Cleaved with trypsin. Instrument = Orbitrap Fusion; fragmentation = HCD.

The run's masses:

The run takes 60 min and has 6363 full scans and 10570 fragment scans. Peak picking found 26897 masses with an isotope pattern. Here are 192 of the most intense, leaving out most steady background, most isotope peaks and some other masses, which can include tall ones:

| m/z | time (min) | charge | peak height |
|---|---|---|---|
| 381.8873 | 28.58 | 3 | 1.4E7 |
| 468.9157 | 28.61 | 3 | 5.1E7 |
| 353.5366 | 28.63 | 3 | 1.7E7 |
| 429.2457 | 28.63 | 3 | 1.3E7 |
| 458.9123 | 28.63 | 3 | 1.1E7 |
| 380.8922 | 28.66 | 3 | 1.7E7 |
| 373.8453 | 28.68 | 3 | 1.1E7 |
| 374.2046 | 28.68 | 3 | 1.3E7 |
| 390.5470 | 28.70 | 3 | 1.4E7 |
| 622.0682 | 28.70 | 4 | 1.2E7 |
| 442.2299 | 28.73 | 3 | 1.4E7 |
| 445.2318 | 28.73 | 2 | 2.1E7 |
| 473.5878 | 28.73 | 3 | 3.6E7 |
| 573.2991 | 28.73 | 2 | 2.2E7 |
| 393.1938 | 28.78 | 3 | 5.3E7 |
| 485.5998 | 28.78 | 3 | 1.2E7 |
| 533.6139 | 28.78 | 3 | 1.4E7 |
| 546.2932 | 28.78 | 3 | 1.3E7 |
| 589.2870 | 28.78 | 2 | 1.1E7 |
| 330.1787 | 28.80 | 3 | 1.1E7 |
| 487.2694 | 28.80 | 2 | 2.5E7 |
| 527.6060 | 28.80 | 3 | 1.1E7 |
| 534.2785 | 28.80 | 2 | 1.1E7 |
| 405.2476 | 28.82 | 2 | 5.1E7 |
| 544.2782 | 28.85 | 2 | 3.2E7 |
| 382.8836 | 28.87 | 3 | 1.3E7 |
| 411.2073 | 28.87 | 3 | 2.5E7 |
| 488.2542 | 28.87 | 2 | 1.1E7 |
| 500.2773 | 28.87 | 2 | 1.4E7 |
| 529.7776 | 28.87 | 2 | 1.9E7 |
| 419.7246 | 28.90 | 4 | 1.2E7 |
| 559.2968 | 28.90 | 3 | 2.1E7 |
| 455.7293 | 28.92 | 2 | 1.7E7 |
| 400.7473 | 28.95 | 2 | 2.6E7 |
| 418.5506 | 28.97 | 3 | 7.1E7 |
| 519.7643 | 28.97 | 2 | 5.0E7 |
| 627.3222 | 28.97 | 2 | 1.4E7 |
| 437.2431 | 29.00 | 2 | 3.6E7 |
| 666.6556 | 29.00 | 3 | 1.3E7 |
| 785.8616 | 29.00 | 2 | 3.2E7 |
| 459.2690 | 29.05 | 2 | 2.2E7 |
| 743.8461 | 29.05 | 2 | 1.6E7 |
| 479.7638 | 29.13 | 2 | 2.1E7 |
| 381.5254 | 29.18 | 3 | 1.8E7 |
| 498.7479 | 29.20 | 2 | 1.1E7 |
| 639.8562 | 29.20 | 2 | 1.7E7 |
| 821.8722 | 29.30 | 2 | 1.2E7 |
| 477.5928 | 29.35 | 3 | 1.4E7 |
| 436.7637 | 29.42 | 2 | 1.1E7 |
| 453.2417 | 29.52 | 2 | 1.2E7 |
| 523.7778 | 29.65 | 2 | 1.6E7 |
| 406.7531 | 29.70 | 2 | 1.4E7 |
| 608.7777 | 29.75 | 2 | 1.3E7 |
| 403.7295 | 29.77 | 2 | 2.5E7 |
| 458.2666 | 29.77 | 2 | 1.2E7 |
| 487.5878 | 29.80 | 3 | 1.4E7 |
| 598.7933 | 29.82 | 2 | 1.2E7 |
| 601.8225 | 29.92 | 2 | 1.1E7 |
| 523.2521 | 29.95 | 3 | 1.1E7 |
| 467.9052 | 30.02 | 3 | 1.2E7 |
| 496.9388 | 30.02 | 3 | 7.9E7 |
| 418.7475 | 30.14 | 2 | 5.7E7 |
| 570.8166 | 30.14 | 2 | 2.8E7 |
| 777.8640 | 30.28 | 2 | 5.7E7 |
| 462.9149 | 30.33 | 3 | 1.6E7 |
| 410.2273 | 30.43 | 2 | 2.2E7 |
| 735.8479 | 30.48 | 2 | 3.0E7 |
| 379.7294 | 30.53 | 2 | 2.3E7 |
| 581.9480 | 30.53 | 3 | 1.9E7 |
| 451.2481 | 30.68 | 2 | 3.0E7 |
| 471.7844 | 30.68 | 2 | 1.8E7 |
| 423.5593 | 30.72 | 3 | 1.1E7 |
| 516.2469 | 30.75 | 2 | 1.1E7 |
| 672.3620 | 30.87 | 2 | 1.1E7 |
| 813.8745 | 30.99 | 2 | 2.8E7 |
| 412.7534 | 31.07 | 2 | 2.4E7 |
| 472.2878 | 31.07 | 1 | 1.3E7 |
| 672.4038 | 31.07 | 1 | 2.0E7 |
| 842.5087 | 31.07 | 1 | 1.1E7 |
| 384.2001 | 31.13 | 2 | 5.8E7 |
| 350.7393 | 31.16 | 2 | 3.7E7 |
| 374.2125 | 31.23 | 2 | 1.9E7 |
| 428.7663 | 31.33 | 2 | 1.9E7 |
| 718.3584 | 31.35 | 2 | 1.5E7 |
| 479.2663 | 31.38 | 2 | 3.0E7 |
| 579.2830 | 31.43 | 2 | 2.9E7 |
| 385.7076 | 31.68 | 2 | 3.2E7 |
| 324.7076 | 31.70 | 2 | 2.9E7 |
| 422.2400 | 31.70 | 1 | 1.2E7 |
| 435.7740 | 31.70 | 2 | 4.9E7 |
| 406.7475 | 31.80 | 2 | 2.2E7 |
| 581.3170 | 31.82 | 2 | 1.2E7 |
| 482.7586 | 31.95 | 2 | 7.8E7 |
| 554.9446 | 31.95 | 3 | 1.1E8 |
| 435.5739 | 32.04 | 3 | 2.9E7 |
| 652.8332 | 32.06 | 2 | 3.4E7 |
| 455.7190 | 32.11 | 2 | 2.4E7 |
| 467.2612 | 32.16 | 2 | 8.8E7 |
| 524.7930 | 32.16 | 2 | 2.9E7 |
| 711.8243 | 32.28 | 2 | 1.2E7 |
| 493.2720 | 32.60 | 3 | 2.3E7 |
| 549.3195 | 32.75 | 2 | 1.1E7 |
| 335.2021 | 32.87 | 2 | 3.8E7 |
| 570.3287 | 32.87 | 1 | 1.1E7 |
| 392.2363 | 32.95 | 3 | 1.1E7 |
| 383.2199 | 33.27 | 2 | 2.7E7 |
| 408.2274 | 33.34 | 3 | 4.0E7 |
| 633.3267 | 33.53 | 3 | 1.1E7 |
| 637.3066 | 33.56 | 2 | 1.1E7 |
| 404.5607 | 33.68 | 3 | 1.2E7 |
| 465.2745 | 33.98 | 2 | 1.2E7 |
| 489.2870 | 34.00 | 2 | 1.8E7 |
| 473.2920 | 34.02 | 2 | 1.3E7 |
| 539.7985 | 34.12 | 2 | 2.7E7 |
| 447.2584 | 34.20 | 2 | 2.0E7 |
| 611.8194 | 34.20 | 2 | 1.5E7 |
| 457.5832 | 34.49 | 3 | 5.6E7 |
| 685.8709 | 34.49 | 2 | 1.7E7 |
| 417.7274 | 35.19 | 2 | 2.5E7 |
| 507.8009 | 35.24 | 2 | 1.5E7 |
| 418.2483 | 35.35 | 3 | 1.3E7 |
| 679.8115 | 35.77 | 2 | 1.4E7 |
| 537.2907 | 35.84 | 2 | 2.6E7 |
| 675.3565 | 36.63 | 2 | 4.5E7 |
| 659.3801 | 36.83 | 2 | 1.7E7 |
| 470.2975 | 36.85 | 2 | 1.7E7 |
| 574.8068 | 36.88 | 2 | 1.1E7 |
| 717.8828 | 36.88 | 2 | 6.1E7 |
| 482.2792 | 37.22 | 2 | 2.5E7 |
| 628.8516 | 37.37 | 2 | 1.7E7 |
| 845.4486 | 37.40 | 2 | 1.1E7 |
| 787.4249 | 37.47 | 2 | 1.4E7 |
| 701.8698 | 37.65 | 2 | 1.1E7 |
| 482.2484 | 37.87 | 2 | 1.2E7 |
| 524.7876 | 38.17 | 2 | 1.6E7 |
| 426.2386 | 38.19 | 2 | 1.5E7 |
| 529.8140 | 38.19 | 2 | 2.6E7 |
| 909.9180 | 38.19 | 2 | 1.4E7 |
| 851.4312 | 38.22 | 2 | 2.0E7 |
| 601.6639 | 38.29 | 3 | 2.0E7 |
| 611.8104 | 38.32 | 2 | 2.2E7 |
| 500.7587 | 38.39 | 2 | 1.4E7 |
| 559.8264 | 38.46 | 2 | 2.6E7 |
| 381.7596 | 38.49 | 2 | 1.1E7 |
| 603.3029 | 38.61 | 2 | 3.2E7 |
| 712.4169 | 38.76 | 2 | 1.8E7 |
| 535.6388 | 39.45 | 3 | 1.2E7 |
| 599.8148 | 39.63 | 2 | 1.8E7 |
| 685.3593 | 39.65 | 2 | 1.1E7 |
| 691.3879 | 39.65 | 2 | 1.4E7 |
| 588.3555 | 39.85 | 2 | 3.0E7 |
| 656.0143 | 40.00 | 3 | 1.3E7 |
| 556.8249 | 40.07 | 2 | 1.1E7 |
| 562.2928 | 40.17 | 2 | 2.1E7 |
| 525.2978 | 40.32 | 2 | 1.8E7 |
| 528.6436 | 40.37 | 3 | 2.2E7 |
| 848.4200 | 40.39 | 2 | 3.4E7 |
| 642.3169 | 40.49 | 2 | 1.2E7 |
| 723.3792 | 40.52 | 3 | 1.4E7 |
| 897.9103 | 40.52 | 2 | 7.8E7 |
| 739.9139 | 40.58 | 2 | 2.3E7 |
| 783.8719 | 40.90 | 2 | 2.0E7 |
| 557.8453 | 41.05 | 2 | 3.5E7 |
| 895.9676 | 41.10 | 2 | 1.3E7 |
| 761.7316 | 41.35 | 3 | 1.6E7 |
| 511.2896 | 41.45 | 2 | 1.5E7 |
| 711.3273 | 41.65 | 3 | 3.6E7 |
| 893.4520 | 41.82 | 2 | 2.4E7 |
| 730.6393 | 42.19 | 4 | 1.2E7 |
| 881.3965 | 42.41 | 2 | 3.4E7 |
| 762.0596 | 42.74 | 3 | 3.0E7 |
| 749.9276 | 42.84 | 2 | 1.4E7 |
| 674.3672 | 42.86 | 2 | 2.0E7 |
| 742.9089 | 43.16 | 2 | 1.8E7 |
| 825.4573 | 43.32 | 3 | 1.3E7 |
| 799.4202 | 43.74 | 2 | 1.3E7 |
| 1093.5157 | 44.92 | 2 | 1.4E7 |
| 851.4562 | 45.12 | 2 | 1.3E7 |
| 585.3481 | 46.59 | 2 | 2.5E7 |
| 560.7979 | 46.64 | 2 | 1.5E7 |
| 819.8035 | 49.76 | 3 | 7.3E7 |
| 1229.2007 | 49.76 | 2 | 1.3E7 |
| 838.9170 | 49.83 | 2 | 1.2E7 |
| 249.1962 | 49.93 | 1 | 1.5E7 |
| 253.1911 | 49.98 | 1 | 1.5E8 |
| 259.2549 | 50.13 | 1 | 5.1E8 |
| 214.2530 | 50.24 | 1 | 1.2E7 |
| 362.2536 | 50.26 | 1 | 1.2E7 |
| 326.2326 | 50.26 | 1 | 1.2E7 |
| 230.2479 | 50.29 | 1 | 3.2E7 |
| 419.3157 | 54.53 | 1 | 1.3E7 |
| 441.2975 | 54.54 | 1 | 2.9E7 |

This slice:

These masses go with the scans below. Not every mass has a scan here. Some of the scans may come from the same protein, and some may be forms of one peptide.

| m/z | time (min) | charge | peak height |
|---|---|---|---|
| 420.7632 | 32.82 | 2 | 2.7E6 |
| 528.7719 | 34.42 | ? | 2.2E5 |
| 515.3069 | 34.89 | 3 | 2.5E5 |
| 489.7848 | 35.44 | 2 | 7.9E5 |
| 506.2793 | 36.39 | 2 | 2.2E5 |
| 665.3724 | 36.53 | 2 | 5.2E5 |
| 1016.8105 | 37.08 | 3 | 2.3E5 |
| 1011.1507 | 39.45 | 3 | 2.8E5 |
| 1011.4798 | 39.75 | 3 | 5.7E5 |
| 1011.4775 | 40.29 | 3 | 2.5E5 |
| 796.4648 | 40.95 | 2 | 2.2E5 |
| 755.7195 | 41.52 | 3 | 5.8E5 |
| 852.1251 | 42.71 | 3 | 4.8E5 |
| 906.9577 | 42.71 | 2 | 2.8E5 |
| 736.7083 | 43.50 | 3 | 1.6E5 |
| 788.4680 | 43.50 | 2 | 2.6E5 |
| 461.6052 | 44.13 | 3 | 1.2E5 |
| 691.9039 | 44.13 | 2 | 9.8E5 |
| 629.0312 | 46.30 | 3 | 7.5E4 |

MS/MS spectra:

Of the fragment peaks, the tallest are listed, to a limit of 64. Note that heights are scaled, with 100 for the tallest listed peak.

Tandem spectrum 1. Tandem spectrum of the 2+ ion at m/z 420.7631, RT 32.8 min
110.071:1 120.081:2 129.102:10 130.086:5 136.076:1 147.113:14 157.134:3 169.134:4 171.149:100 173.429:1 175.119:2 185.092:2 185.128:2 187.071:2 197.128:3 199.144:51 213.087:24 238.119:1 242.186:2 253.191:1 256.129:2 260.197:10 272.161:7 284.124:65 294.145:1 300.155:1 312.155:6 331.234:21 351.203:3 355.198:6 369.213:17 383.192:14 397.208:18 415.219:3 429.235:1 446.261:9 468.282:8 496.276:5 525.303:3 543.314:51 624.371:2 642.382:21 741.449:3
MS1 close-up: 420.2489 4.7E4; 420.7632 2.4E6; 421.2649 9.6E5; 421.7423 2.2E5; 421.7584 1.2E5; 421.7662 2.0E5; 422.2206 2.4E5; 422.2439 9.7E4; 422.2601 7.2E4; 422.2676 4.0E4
Peak identities: 147.113 (y1), 260.197 (y2), 331.234 (y3), 446.261 (y4), 543.314 (y5), 272.161 (y5^2+), 642.382 (y6), 741.449 (y7), 199.144 (b2), 129.102 (y1-18), 130.086 (y1-17), 242.186 (y2-18), 429.235 (y4-17), 525.303 (y5-18), 624.371 (y6-18), 171.149 (a2), 157.134 (int. AL-28), 169.134 (int. VP-28), 185.092 (int. PD-28), 185.128 (int. AL), 187.071 (int. DA), 197.128 (int. VP), 213.087 (int. PD), 284.124 (int. PDA), 300.155 (int. DAL), 312.155 (int. VPD), 383.192 (int. VPDA), 397.208 (int. PDAL)
Proposed peptide: VVVPDALK (99%)

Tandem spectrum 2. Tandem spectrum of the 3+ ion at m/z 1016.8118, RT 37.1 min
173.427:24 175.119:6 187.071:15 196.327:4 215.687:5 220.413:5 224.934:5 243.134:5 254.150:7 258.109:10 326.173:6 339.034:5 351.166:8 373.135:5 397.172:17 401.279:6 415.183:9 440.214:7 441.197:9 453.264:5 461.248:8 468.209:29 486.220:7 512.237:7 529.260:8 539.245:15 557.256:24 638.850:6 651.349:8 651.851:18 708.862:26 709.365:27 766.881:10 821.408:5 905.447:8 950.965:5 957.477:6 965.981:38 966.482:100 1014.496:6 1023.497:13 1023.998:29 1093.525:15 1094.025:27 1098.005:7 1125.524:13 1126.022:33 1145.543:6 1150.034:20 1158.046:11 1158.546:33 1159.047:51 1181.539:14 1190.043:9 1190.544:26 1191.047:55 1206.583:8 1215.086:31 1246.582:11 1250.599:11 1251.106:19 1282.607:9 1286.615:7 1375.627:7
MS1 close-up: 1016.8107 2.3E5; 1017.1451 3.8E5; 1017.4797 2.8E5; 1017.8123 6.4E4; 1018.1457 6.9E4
Peak identities: 175.119 (y1), 461.248 (y4), 651.349 (y11^2+), 708.862 (y12^2+), 965.981 (y17^2+), 1023.497 (y18^2+), 1125.524 (y20^2+), 1190.043 (y21^2+), 1246.582 (y22^2+), 187.071 (b2), 415.183 (b4), 486.220 (b5), 557.256 (b6), 957.477 (y17-17^2+), 1014.496 (y18-18^2+), 1093.525 (y20-64^2+), 1158.046 (y21-64^2+), 1181.539 (y21-17^2+), 397.172 (b4-18), 468.209 (b5-18), 539.245 (b6-18), 529.260 (a6), 258.109 (int. DAA), 709.365 (y12^2+ M+1), 1023.998 (y18^2+ M+1), 1094.025 (y20-64^2+ M+1), 1126.022 (y20^2+ M+1)
Proposed peptide: DALDAAIEGM(ox)N(deam)GQTLDDRQITVNEAQSR (85%); else other (15%)

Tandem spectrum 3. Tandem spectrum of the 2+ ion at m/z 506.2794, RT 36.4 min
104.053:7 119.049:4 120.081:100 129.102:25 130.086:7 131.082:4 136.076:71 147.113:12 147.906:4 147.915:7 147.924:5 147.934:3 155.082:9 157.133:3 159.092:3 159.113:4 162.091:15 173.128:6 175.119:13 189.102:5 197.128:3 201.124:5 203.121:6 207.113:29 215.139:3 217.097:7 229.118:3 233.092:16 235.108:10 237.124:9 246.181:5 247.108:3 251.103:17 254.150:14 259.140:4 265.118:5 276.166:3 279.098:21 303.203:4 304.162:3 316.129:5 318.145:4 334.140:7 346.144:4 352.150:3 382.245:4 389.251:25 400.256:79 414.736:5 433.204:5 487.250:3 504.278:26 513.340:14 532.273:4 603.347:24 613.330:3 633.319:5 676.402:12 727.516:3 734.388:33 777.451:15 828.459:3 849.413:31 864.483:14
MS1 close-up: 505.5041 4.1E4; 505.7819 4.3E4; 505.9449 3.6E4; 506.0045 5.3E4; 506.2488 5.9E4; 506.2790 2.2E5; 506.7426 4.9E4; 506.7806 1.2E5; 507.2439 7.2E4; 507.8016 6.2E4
Peak identities: 147.113 (y1), 246.181 (y2), 303.203 (y3), 400.256 (y4), 513.340 (y5), 676.402 (y6), 777.451 (y7), 864.483 (y8), 235.108 (b2), 129.102 (y1-18), 130.086 (y1-17), 382.245 (y4-18), 217.097 (b2-18), 318.145 (b3-18), 207.113 (a2), 155.082 (int. PG), 237.124 (int. TY-28), 247.108 (int. TY-18), 254.150 (int. PGV), 265.118 (int. TY), 334.140 (int. STY-18), 352.150 (int. STY), 120.081 (F immonium), 136.076 (Y immonium)
Proposed peptide: FSTYLPGVK (99%)
Likely also present: YDMVDLTR, 2+, precursor 506.74. Ions: 175.119 (y1), 276.166 (y2), 279.098 (b2), 389.251 (y3), 504.278 (y4), 603.347 (y5), 734.388 (y6), 849.413 (y7)

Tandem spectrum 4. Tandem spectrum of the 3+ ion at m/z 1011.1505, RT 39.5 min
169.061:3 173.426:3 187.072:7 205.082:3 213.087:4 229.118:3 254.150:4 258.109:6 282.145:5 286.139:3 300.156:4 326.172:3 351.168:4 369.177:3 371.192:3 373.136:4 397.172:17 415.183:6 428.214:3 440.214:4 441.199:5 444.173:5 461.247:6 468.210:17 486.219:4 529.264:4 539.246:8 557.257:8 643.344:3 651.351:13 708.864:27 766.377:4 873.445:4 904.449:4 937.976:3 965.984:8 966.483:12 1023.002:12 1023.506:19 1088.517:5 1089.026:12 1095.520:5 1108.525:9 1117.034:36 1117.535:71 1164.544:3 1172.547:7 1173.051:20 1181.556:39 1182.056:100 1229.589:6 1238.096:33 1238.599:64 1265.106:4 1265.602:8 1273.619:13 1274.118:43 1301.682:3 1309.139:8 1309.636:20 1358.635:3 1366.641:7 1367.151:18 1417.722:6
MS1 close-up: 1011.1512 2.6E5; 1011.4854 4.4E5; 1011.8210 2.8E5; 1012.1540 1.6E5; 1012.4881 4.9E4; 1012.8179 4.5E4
Compared with scan 2, this peptide measures about 16.98 Da lighter. Recurring here: scan 2's b2, b4, b5, b6, y4, y11^2+, y12^2+ and y17^2+. Moved by the same mass, divided by the ion's charge: that scan's y20^2+ to 1117.034, y21^2+ to 1181.556, y22^2+ to 1238.096.
Peak identities: 461.247 (y4), 904.449 (y8), 1301.682 (y11), 651.351 (y11^2+), 708.864 (y12^2+), 766.377 (y13^2+), 873.445 (y15^2+), 965.984 (y17^2+), 1023.002 (y18^2+), 1088.517 (y19^2+), 1117.034 (y20^2+), 1181.556 (y21^2+), 1238.096 (y22^2+), 1273.619 (y23^2+), 1309.139 (y24^2+), 1366.641 (y25^2+), 187.072 (b2), 300.156 (b3), 415.183 (b4), 486.219 (b5), 557.257 (b6), 1108.525 (y20-17^2+), 1172.547 (y21-18^2+), 1173.051 (y21-17^2+), 1229.589 (y22-17^2+), 1265.106 (y23-17^2+), 169.061 (b2-18), 282.145 (b3-18), 397.172 (b4-18), 468.210 (b5-18), 539.246 (b6-18), 529.264 (a6), 229.118 (int. LD), 258.109 (int. DAA), 371.192 (int. ALDA), 966.483 (y17^2+ M+1), 1023.506 (y18^2+ M+1), 1089.026 (y19^2+ M+1), 1117.535 (y20^2+ M+1), 1182.056 (y21^2+ M+1), 1238.599 (y22^2+ M+1), 1265.602 (y23-17^2+ M+1), 1309.636 (y24^2+ M+1), 1367.151 (y25^2+ M+1)
Proposed peptide: DALDAAIEGMNGQTLDDRQITVNEAQSR (99%)

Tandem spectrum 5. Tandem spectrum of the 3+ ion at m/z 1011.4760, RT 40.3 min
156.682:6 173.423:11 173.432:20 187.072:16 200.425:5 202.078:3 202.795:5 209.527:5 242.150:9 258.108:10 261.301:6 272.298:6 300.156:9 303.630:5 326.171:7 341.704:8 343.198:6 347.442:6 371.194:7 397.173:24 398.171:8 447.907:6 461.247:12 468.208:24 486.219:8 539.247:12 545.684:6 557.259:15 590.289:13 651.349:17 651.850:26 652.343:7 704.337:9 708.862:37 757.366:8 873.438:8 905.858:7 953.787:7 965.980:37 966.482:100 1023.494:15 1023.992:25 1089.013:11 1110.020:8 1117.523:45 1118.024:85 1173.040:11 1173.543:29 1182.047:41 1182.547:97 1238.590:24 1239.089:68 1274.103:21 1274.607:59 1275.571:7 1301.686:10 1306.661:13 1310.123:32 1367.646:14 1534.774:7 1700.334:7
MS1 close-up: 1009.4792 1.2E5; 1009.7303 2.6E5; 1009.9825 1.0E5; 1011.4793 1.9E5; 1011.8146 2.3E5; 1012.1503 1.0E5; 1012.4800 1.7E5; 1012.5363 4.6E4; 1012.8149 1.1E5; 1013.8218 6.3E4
Compared with scan 4, this peptide measures about 0.98 Da heavier. The peaks in common include scan 4's b5, b6, y4, y11, y11^2+, y12^2+, y15^2+ and y17^2+. Moved by the same mass, divided by the ion's charge: that scan's y18^2+ to 1023.494, y19^2+ to 1089.013, y20^2+ to 1117.523, y21^2+ to 1182.047, y22^2+ to 1238.590.
Peak identities: 461.247 (y4), 590.289 (y5), 704.337 (y6), 1301.686 (y11), 651.349 (y11^2+), 708.862 (y12^2+), 873.438 (y15^2+), 965.980 (y17^2+), 1023.494 (y18^2+), 1089.013 (y19^2+), 1117.523 (y20^2+), 1182.047 (y21^2+), 1238.590 (y22^2+), 1274.103 (y23^2+), 187.072 (b2), 300.156 (b3), 486.219 (b5), 557.259 (b6), 757.366 (y13-18^2+), 1173.040 (y21-18^2+), 1173.543 (y21-17^2+), 397.173 (b4-18), 468.208 (b5-18), 539.247 (b6-18), 258.108 (int. DAA), 343.198 (int. QTL), 371.194 (int. ALDA), 651.850 (y11^2+ M+1), 1023.992 (y18^2+ M+1), 1118.024 (y20^2+ M+1), 1182.547 (y21^2+ M+1), 1239.089 (y22^2+ M+1), 1274.607 (y23^2+ M+1)
Proposed peptide: DALDAAIEGMN(deam)GQTLDDRQITVNEAQSR (98%)

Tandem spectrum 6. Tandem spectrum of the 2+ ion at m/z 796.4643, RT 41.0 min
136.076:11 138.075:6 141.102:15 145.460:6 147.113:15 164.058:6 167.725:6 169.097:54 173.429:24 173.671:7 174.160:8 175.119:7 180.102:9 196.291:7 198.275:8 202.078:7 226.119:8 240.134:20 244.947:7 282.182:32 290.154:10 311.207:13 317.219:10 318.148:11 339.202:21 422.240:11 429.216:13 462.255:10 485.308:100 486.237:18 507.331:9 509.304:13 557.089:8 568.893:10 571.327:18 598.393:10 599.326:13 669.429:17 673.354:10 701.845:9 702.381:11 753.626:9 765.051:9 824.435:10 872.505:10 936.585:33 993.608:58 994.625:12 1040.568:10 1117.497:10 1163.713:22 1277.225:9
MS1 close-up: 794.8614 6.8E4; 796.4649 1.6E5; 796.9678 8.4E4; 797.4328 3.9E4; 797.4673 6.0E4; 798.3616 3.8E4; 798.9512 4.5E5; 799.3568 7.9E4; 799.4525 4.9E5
Peak identities: 147.113 (y1), 317.219 (y3), 485.308 (y5), 598.393 (y6), 669.429 (y7), 936.585 (y10), 993.608 (y11), 1163.713 (y13), 169.097 (b2), 282.182 (b3), 429.216 (b4), 486.237 (b5), 599.326 (b6), 824.435 (b9), 422.240 (b5-64), 141.102 (a2), 571.327 (a6), 226.119 (int. GPA), 240.134 (int. PAA), 318.148 (int. IM(ox)G), 339.202 (int. IGPA)
Proposed peptide: PAIM(ox)GIGPAVAIPAAVK (99%)

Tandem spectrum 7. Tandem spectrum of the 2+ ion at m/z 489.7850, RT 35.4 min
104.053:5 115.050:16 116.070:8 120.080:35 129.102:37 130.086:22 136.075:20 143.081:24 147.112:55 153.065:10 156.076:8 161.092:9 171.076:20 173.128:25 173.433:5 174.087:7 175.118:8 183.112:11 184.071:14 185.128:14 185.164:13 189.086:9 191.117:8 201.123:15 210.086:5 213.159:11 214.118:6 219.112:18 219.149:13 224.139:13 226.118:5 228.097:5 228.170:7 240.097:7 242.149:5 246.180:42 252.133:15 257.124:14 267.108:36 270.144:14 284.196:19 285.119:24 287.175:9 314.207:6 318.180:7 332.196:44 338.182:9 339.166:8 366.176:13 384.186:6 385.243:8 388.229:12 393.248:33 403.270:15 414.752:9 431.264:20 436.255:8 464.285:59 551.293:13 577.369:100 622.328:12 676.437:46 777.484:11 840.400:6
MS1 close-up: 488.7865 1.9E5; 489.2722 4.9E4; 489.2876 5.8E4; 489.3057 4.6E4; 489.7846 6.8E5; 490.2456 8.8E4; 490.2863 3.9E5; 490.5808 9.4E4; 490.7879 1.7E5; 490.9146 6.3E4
Peak identities: 147.112 (y1), 246.180 (y2), 393.248 (y3), 464.285 (y4), 577.369 (y5), 676.437 (y6), 777.484 (y7), 115.050 (b2), 129.102 (y1-18), 130.086 (y1-17), 228.170 (y2-18), 184.071 (b3-18), 285.119 (b4-18), 384.186 (b5-18), 174.087 (a3), 161.092 (int. ST-28), 171.076 (int. ST-18), 173.128 (int. TV-28), 183.112 (int. TV-18), 185.128 (int. IA), 185.164 (int. VI-28), 189.086 (int. ST), 191.117 (int. AF-28), 201.123 (int. TV), 213.159 (int. VI), 219.112 (int. AF), 284.196 (int. VIA), 314.207 (int. TVI), 318.180 (int. AFV), 332.196 (int. IAF), 385.243 (int. TVIA), 431.264 (int. VIAF), 120.080 (F immonium)
Proposed peptide: GGSTVIAFVK (99%)

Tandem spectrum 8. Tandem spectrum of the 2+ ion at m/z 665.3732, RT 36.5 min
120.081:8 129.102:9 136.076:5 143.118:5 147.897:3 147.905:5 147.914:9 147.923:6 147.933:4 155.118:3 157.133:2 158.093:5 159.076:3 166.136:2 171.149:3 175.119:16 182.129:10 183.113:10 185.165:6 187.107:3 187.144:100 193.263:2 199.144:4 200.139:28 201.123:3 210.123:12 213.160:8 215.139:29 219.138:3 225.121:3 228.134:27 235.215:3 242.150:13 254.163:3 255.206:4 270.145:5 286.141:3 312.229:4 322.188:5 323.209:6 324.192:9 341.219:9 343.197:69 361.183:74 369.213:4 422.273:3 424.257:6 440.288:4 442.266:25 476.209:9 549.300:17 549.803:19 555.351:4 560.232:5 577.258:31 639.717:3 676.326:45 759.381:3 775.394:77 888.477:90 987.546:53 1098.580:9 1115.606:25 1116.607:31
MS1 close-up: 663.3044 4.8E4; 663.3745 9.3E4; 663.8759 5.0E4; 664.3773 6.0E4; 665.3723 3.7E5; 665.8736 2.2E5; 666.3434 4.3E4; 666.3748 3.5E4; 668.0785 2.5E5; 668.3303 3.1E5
Peak identities: 175.119 (y1), 361.183 (y3), 476.209 (y4), 577.258 (y5), 676.326 (y6), 775.394 (y7), 888.477 (y8), 987.546 (y9), 1115.606 (y10), 215.139 (b2), 343.197 (b3), 442.266 (b4), 555.351 (b5), 158.093 (y1-17), 560.232 (y5-17), 1098.580 (y10-17), 549.300 (y10-18^2+), 424.257 (b4-18), 187.144 (a2), 171.149 (int. VV-28), 183.113 (int. VT-18), 185.165 (int. VI-28), 199.144 (int. VV), 200.139 (int. QV-28), 201.123 (int. VT), 213.160 (int. VI), 228.134 (int. QV), 242.150 (int. IQ), 312.229 (int. VIV), 341.219 (int. IQV), 440.288 (int. QVIV), 549.803 (y10-18^2+ M+1), 1116.607 (y10 M+1)
Proposed peptide: TIQVIVVTDGER (99%)

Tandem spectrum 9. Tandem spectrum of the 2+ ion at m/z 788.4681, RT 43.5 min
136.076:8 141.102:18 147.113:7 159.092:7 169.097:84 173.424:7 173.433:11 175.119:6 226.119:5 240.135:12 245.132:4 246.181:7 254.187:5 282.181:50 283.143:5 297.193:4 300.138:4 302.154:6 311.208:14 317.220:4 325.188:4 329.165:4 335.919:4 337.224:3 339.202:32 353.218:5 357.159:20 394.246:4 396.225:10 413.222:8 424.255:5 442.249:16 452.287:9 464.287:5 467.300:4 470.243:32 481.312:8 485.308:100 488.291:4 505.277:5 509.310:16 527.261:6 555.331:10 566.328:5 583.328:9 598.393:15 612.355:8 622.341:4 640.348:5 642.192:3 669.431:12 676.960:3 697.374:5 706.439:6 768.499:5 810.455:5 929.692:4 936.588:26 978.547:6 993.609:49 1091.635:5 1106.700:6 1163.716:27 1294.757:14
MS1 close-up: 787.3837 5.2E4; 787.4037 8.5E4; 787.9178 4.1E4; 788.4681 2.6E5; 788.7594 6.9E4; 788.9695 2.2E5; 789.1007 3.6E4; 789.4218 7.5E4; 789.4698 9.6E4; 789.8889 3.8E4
Compared with scan 6, the neutral mass is about 15.99 Da lighter. Recurring here: scan 6's y1, y3, y5, y6, y7, y10, y11 and y13. Moved by the same mass: that scan's b4 to 413.222, b5 to 470.243, b6 to 583.328.
Peak identities: 147.113 (y1), 246.181 (y2), 317.220 (y3), 485.308 (y5), 598.393 (y6), 669.431 (y7), 768.499 (y8), 936.588 (y10), 993.609 (y11), 1106.700 (y12), 1163.716 (y13), 1294.757 (y14), 169.097 (b2), 282.181 (b3), 413.222 (b4), 470.243 (b5), 583.328 (b6), 640.348 (b7), 978.547 (b11), 1091.635 (b12), 622.341 (b7-18), 141.102 (a2), 254.187 (a3), 442.249 (a5), 555.331 (a6), 612.355 (a7), 226.119 (int. GPA), 240.135 (int. PAA), 245.132 (int. IM), 302.154 (int. IMG), 325.188 (int. GIGP), 339.202 (int. IGPA), 353.218 (int. AIPA), 452.287 (int. PAVAI)
Proposed peptide: PAIMGIGPAVAIPAAVK (99%)

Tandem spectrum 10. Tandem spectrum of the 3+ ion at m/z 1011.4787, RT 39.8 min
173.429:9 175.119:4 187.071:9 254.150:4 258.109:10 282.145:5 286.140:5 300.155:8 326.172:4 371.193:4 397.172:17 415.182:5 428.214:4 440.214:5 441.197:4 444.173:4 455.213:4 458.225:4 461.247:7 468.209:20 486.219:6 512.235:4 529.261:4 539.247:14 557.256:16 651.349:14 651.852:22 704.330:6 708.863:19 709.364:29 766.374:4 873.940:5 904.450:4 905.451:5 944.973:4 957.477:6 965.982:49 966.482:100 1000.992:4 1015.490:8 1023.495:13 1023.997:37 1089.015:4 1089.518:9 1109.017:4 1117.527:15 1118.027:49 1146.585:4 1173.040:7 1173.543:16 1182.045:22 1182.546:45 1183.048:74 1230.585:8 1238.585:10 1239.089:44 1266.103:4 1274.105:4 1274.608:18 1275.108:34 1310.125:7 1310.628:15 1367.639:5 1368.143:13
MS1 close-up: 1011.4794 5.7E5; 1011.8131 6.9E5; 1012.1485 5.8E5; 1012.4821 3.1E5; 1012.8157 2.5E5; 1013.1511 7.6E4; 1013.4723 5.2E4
The same precursor as scan 5. Recurring here: scan 5's y12^2+, y17^2+, y18^2+, y19^2+, y20^2+, y21^2+, y22^2+ and y23^2+.
Peak identities: 175.119 (y1), 461.247 (y4), 704.330 (y6), 904.450 (y8), 651.349 (y11^2+), 708.863 (y12^2+), 766.374 (y13^2+), 965.982 (y17^2+), 1023.495 (y18^2+), 1089.015 (y19^2+), 1117.527 (y20^2+), 1182.045 (y21^2+), 1238.585 (y22^2+), 1274.105 (y23^2+), 187.071 (b2), 300.155 (b3), 415.182 (b4), 486.219 (b5), 557.256 (b6), 957.477 (y17-17^2+), 1109.017 (y20-17^2+), 1173.040 (y21-18^2+), 1173.543 (y21-17^2+), 282.145 (b3-18), 397.172 (b4-18), 468.209 (b5-18), 539.247 (b6-18), 458.225 (a5), 529.261 (a6), 258.109 (int. DAA), 371.193 (int. ALDA), 651.852 (y11^2+ M+1), 709.364 (y12^2+ M+1), 966.482 (y17^2+ M+1), 1089.518 (y19^2+ M+1), 1182.546 (y21^2+ M+1), 1183.048 (y21^2+ M+2)
Proposed peptide: DALDAAIEGMN(deam)GQTLDDRQITVNEAQSR (98%)

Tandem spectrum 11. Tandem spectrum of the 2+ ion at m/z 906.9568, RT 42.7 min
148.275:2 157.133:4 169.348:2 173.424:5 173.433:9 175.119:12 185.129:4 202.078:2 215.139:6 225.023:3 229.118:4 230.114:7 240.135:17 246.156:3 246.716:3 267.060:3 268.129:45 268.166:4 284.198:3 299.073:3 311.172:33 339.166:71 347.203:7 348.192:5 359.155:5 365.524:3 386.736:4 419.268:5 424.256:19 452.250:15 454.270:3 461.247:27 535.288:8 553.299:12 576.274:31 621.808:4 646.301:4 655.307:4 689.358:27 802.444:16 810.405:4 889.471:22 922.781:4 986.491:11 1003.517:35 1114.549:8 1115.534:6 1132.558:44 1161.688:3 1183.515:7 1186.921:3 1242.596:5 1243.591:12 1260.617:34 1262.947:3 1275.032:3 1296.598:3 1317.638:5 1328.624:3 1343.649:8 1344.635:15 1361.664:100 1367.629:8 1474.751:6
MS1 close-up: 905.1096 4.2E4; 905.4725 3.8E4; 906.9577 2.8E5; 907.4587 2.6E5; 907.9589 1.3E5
Peak identities: 175.119 (y1), 246.156 (y2), 347.203 (y3), 461.247 (y4), 576.274 (y5), 689.358 (y6), 802.444 (y7), 889.471 (y8), 1003.517 (y9), 1132.558 (y10), 1260.617 (y11), 1361.664 (y12), 1474.751 (y13), 268.129 (b3), 339.166 (b4), 452.250 (b5), 553.299 (b6), 810.405 (b8), 986.491 (y9-17), 1114.549 (y10-18), 1115.534 (y10-17), 1243.591 (y11-17), 621.808 (y11-18^2+), 1343.649 (y12-18), 1344.635 (y12-17), 535.288 (b6-18), 240.135 (a3), 311.172 (a4), 424.256 (a5), 157.133 (int. AI-28), 185.129 (int. AI), 215.139 (int. IT), 229.118 (int. LD), 230.114 (int. TQ), 284.198 (int. VAI), 359.155 (int. TQE)
Proposed peptide: (pyro)-QGVAITQENSLLDNTAR (99%)

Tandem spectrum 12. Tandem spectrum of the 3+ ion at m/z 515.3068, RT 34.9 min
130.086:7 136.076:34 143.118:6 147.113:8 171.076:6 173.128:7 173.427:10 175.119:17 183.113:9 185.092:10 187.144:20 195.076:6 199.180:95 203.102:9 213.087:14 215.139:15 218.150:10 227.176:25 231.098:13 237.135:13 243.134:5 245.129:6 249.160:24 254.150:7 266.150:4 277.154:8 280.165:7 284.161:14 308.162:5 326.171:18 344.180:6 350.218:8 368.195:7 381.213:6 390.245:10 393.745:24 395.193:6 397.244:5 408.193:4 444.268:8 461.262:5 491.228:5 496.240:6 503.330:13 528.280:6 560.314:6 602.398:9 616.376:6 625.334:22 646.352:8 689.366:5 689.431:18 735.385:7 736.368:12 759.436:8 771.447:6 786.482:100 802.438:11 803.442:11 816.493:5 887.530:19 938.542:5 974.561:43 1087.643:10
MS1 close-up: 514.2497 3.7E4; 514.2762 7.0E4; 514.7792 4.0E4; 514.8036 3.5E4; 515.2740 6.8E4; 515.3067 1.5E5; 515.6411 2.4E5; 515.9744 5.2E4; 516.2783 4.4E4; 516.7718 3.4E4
Peak identities: 175.119 (y1), 390.245 (y3), 503.330 (y4), 602.398 (y5), 689.431 (y6), 786.482 (y7), 393.745 (y7^2+), 887.530 (y8), 444.268 (y8^2+), 974.561 (y9), 1087.643 (y10), 227.176 (b2), 199.180 (a2), 185.092 (int. PS), 187.144 (int. TL-28), 203.102 (int. ET-28), 213.087 (int. ET-18), 215.139 (int. TL), 231.098 (int. ET), 243.134 (int. IE), 266.150 (int. PSV-18), 284.161 (int. PSV), 326.171 (int. IET-18), 344.180 (int. IET), 397.244 (int. PSVL)
Proposed peptide: LIETLSTPSVLSKR (99%)

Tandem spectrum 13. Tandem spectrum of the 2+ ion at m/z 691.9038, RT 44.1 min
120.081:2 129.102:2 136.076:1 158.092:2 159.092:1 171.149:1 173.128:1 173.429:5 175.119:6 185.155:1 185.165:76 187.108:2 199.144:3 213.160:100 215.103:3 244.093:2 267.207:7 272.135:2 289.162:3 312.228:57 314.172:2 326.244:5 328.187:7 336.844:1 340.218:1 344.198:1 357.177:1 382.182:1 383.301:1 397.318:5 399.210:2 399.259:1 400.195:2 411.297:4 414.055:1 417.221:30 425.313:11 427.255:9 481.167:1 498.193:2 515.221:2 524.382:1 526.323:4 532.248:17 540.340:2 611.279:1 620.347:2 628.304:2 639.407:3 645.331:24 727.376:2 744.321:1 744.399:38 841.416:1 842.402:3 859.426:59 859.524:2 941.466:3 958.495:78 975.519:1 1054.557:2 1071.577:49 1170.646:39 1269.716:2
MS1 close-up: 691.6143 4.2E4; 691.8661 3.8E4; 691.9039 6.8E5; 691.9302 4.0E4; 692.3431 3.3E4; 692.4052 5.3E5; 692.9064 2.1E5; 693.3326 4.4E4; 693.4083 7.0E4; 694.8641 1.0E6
Peak identities: 175.119 (y1), 289.162 (y2), 417.221 (y3), 532.248 (y4), 645.331 (y5), 744.399 (y6), 859.426 (y7), 958.495 (y8), 1071.577 (y9), 1170.646 (y10), 1269.716 (y11), 213.160 (b2), 312.228 (b3), 425.313 (b4), 524.382 (b5), 639.407 (b6), 158.092 (y1-17), 272.135 (y2-17), 399.210 (y3-18), 400.195 (y3-17), 515.221 (y4-17), 628.304 (y5-17), 727.376 (y6-17), 841.416 (y7-18), 842.402 (y7-17), 941.466 (y8-17), 1054.557 (y9-17), 185.165 (a2), 397.318 (a4), 171.149 (int. VV-28), 187.108 (int. VD-28), 199.144 (int. VV), 215.103 (int. VD), 244.093 (int. DQ), 314.172 (int. VDV), 328.187 (int. IVD), 357.177 (int. LDQ), 411.297 (int. VVIV), 427.255 (int. VIVD)
Proposed peptide: LVVIVDVLDQNR (99%)

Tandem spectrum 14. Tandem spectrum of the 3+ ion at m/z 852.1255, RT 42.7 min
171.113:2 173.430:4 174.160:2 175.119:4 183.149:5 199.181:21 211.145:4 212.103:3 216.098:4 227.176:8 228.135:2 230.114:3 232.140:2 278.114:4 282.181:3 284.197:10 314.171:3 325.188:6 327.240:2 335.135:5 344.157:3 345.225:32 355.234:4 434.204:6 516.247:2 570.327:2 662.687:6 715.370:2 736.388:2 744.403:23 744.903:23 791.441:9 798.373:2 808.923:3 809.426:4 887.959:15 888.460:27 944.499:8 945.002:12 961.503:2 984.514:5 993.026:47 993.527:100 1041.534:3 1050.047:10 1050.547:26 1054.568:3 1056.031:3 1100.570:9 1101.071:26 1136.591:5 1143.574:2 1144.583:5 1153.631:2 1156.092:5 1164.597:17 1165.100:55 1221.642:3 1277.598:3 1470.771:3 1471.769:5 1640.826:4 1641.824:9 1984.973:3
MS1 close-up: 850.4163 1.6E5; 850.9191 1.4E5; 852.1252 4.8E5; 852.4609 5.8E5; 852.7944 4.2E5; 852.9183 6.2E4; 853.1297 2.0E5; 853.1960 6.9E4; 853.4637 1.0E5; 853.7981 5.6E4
Peak identities: 175.119 (y1), 232.140 (y2), 345.225 (y3), 791.441 (y7), 744.403 (y14^2+), 808.923 (y15^2+), 887.959 (y17^2+), 944.499 (y18^2+), 993.026 (y19^2+), 1050.047 (y20^2+), 1100.570 (y21^2+), 1164.597 (y23^2+), 227.176 (b2), 284.197 (b3), 355.234 (b4), 570.327 (b6), 1221.642 (b13), 888.460 (y8-18), 1470.771 (y14-17), 984.514 (y19-17^2+), 1041.534 (y20-17^2+), 1156.092 (y23-17^2+), 1050.547 (b11-17), 199.181 (a2), 327.240 (a4), 171.113 (int. IG), 183.149 (int. PL-28), 211.145 (int. PL), 212.103 (int. NP), 216.098 (int. TN), 230.114 (int. GAT), 282.181 (int. PLA), 325.188 (int. NPL), 344.157 (int. GATN), 744.903 (y14^2+ M+1), 809.426 (y15^2+ M+1), 945.002 (y18^2+ M+1), 993.527 (y19^2+ M+1), 1471.769 (y14-17 M+1)
Proposed peptide: LIGATNPLASEPGTIRGDFAIDIGR (99%)

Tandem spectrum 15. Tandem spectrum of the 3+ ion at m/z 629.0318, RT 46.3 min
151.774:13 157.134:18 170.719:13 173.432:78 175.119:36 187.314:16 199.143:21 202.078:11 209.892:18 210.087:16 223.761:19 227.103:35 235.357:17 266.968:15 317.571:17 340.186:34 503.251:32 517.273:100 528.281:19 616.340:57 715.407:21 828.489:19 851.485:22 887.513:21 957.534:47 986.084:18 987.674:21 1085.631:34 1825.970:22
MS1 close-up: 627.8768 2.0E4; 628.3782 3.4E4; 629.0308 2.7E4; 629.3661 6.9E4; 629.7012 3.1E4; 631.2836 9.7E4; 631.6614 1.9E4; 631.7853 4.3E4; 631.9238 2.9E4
Peak identities: 175.119 (y1), 517.273 (y5), 616.340 (y6), 715.407 (y7), 828.489 (y8), 957.534 (y9), 1085.631 (y10), 157.134 (a2), 199.143 (int. VV), 227.103 (int. PE), 340.186 (int. PEL), 503.251 (int. PELY)
Proposed peptide: IAPELYLKELVVGGLDR (90%)

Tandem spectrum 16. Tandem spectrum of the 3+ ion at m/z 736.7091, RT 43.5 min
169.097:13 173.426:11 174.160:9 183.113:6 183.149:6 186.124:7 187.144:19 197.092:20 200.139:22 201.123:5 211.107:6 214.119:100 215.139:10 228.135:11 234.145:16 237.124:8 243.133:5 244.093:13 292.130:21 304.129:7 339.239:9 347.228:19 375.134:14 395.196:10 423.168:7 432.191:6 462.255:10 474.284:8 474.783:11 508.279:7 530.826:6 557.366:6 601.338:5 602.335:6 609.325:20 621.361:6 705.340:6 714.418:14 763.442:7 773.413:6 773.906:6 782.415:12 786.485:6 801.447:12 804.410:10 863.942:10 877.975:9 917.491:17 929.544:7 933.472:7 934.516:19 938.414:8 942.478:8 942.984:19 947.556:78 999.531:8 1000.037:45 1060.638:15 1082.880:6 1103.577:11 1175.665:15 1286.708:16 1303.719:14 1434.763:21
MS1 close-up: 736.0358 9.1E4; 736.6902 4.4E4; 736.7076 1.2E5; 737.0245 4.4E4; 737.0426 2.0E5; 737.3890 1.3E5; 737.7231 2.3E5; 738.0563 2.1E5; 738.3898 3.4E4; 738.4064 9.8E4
Peak identities: 187.144 (y3^2+), 947.556 (y8), 474.284 (y8^2+), 1060.638 (y9), 530.826 (y9^2+), 1175.665 (y10), 201.123 (b2), 929.544 (y8-18), 183.113 (b2-18)
Proposed peptide: LSDIDGDGM(ox)LDINEFALLIK (75%); else other (25%)

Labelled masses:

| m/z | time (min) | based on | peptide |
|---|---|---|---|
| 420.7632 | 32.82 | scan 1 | VVVPDALK |
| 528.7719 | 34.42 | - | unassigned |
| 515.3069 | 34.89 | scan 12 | LIETLSTPSVLSKR |
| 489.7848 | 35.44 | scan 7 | GGSTVIAFVK |
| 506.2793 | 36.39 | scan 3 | FSTYLPGVK |
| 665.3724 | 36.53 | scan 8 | TIQVIVVTDGER |
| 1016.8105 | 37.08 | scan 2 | DALDAAIEGM(ox)N(deam)GQTLDDRQITVNEAQSR |
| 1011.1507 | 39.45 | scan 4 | DALDAAIEGMNGQTLDDRQITVNEAQSR |
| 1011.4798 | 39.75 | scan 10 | DALDAAIEGMN(deam)GQTLDDRQITVNEAQSR |
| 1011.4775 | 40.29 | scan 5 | DALDAAIEGMN(deam)GQTLDDRQITVNEAQSR |
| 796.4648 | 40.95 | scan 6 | PAIM(ox)GIGPAVAIPAAVK |
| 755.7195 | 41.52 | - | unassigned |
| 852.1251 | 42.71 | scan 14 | LIGATNPLASEPGTIRGDFAIDIGR |
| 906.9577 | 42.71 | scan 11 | (pyro)-QGVAITQENSLLDNTAR |
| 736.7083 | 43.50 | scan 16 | LSDIDGDGM(ox)LDINEFALLIK (uncertain) |
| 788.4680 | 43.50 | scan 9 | PAIMGIGPAVAIPAAVK |
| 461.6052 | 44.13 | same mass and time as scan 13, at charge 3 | LVVIVDVLDQNR |
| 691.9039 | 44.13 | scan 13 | LVVIVDVLDQNR |
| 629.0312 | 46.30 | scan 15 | IAPELYLKELVVGGLDR |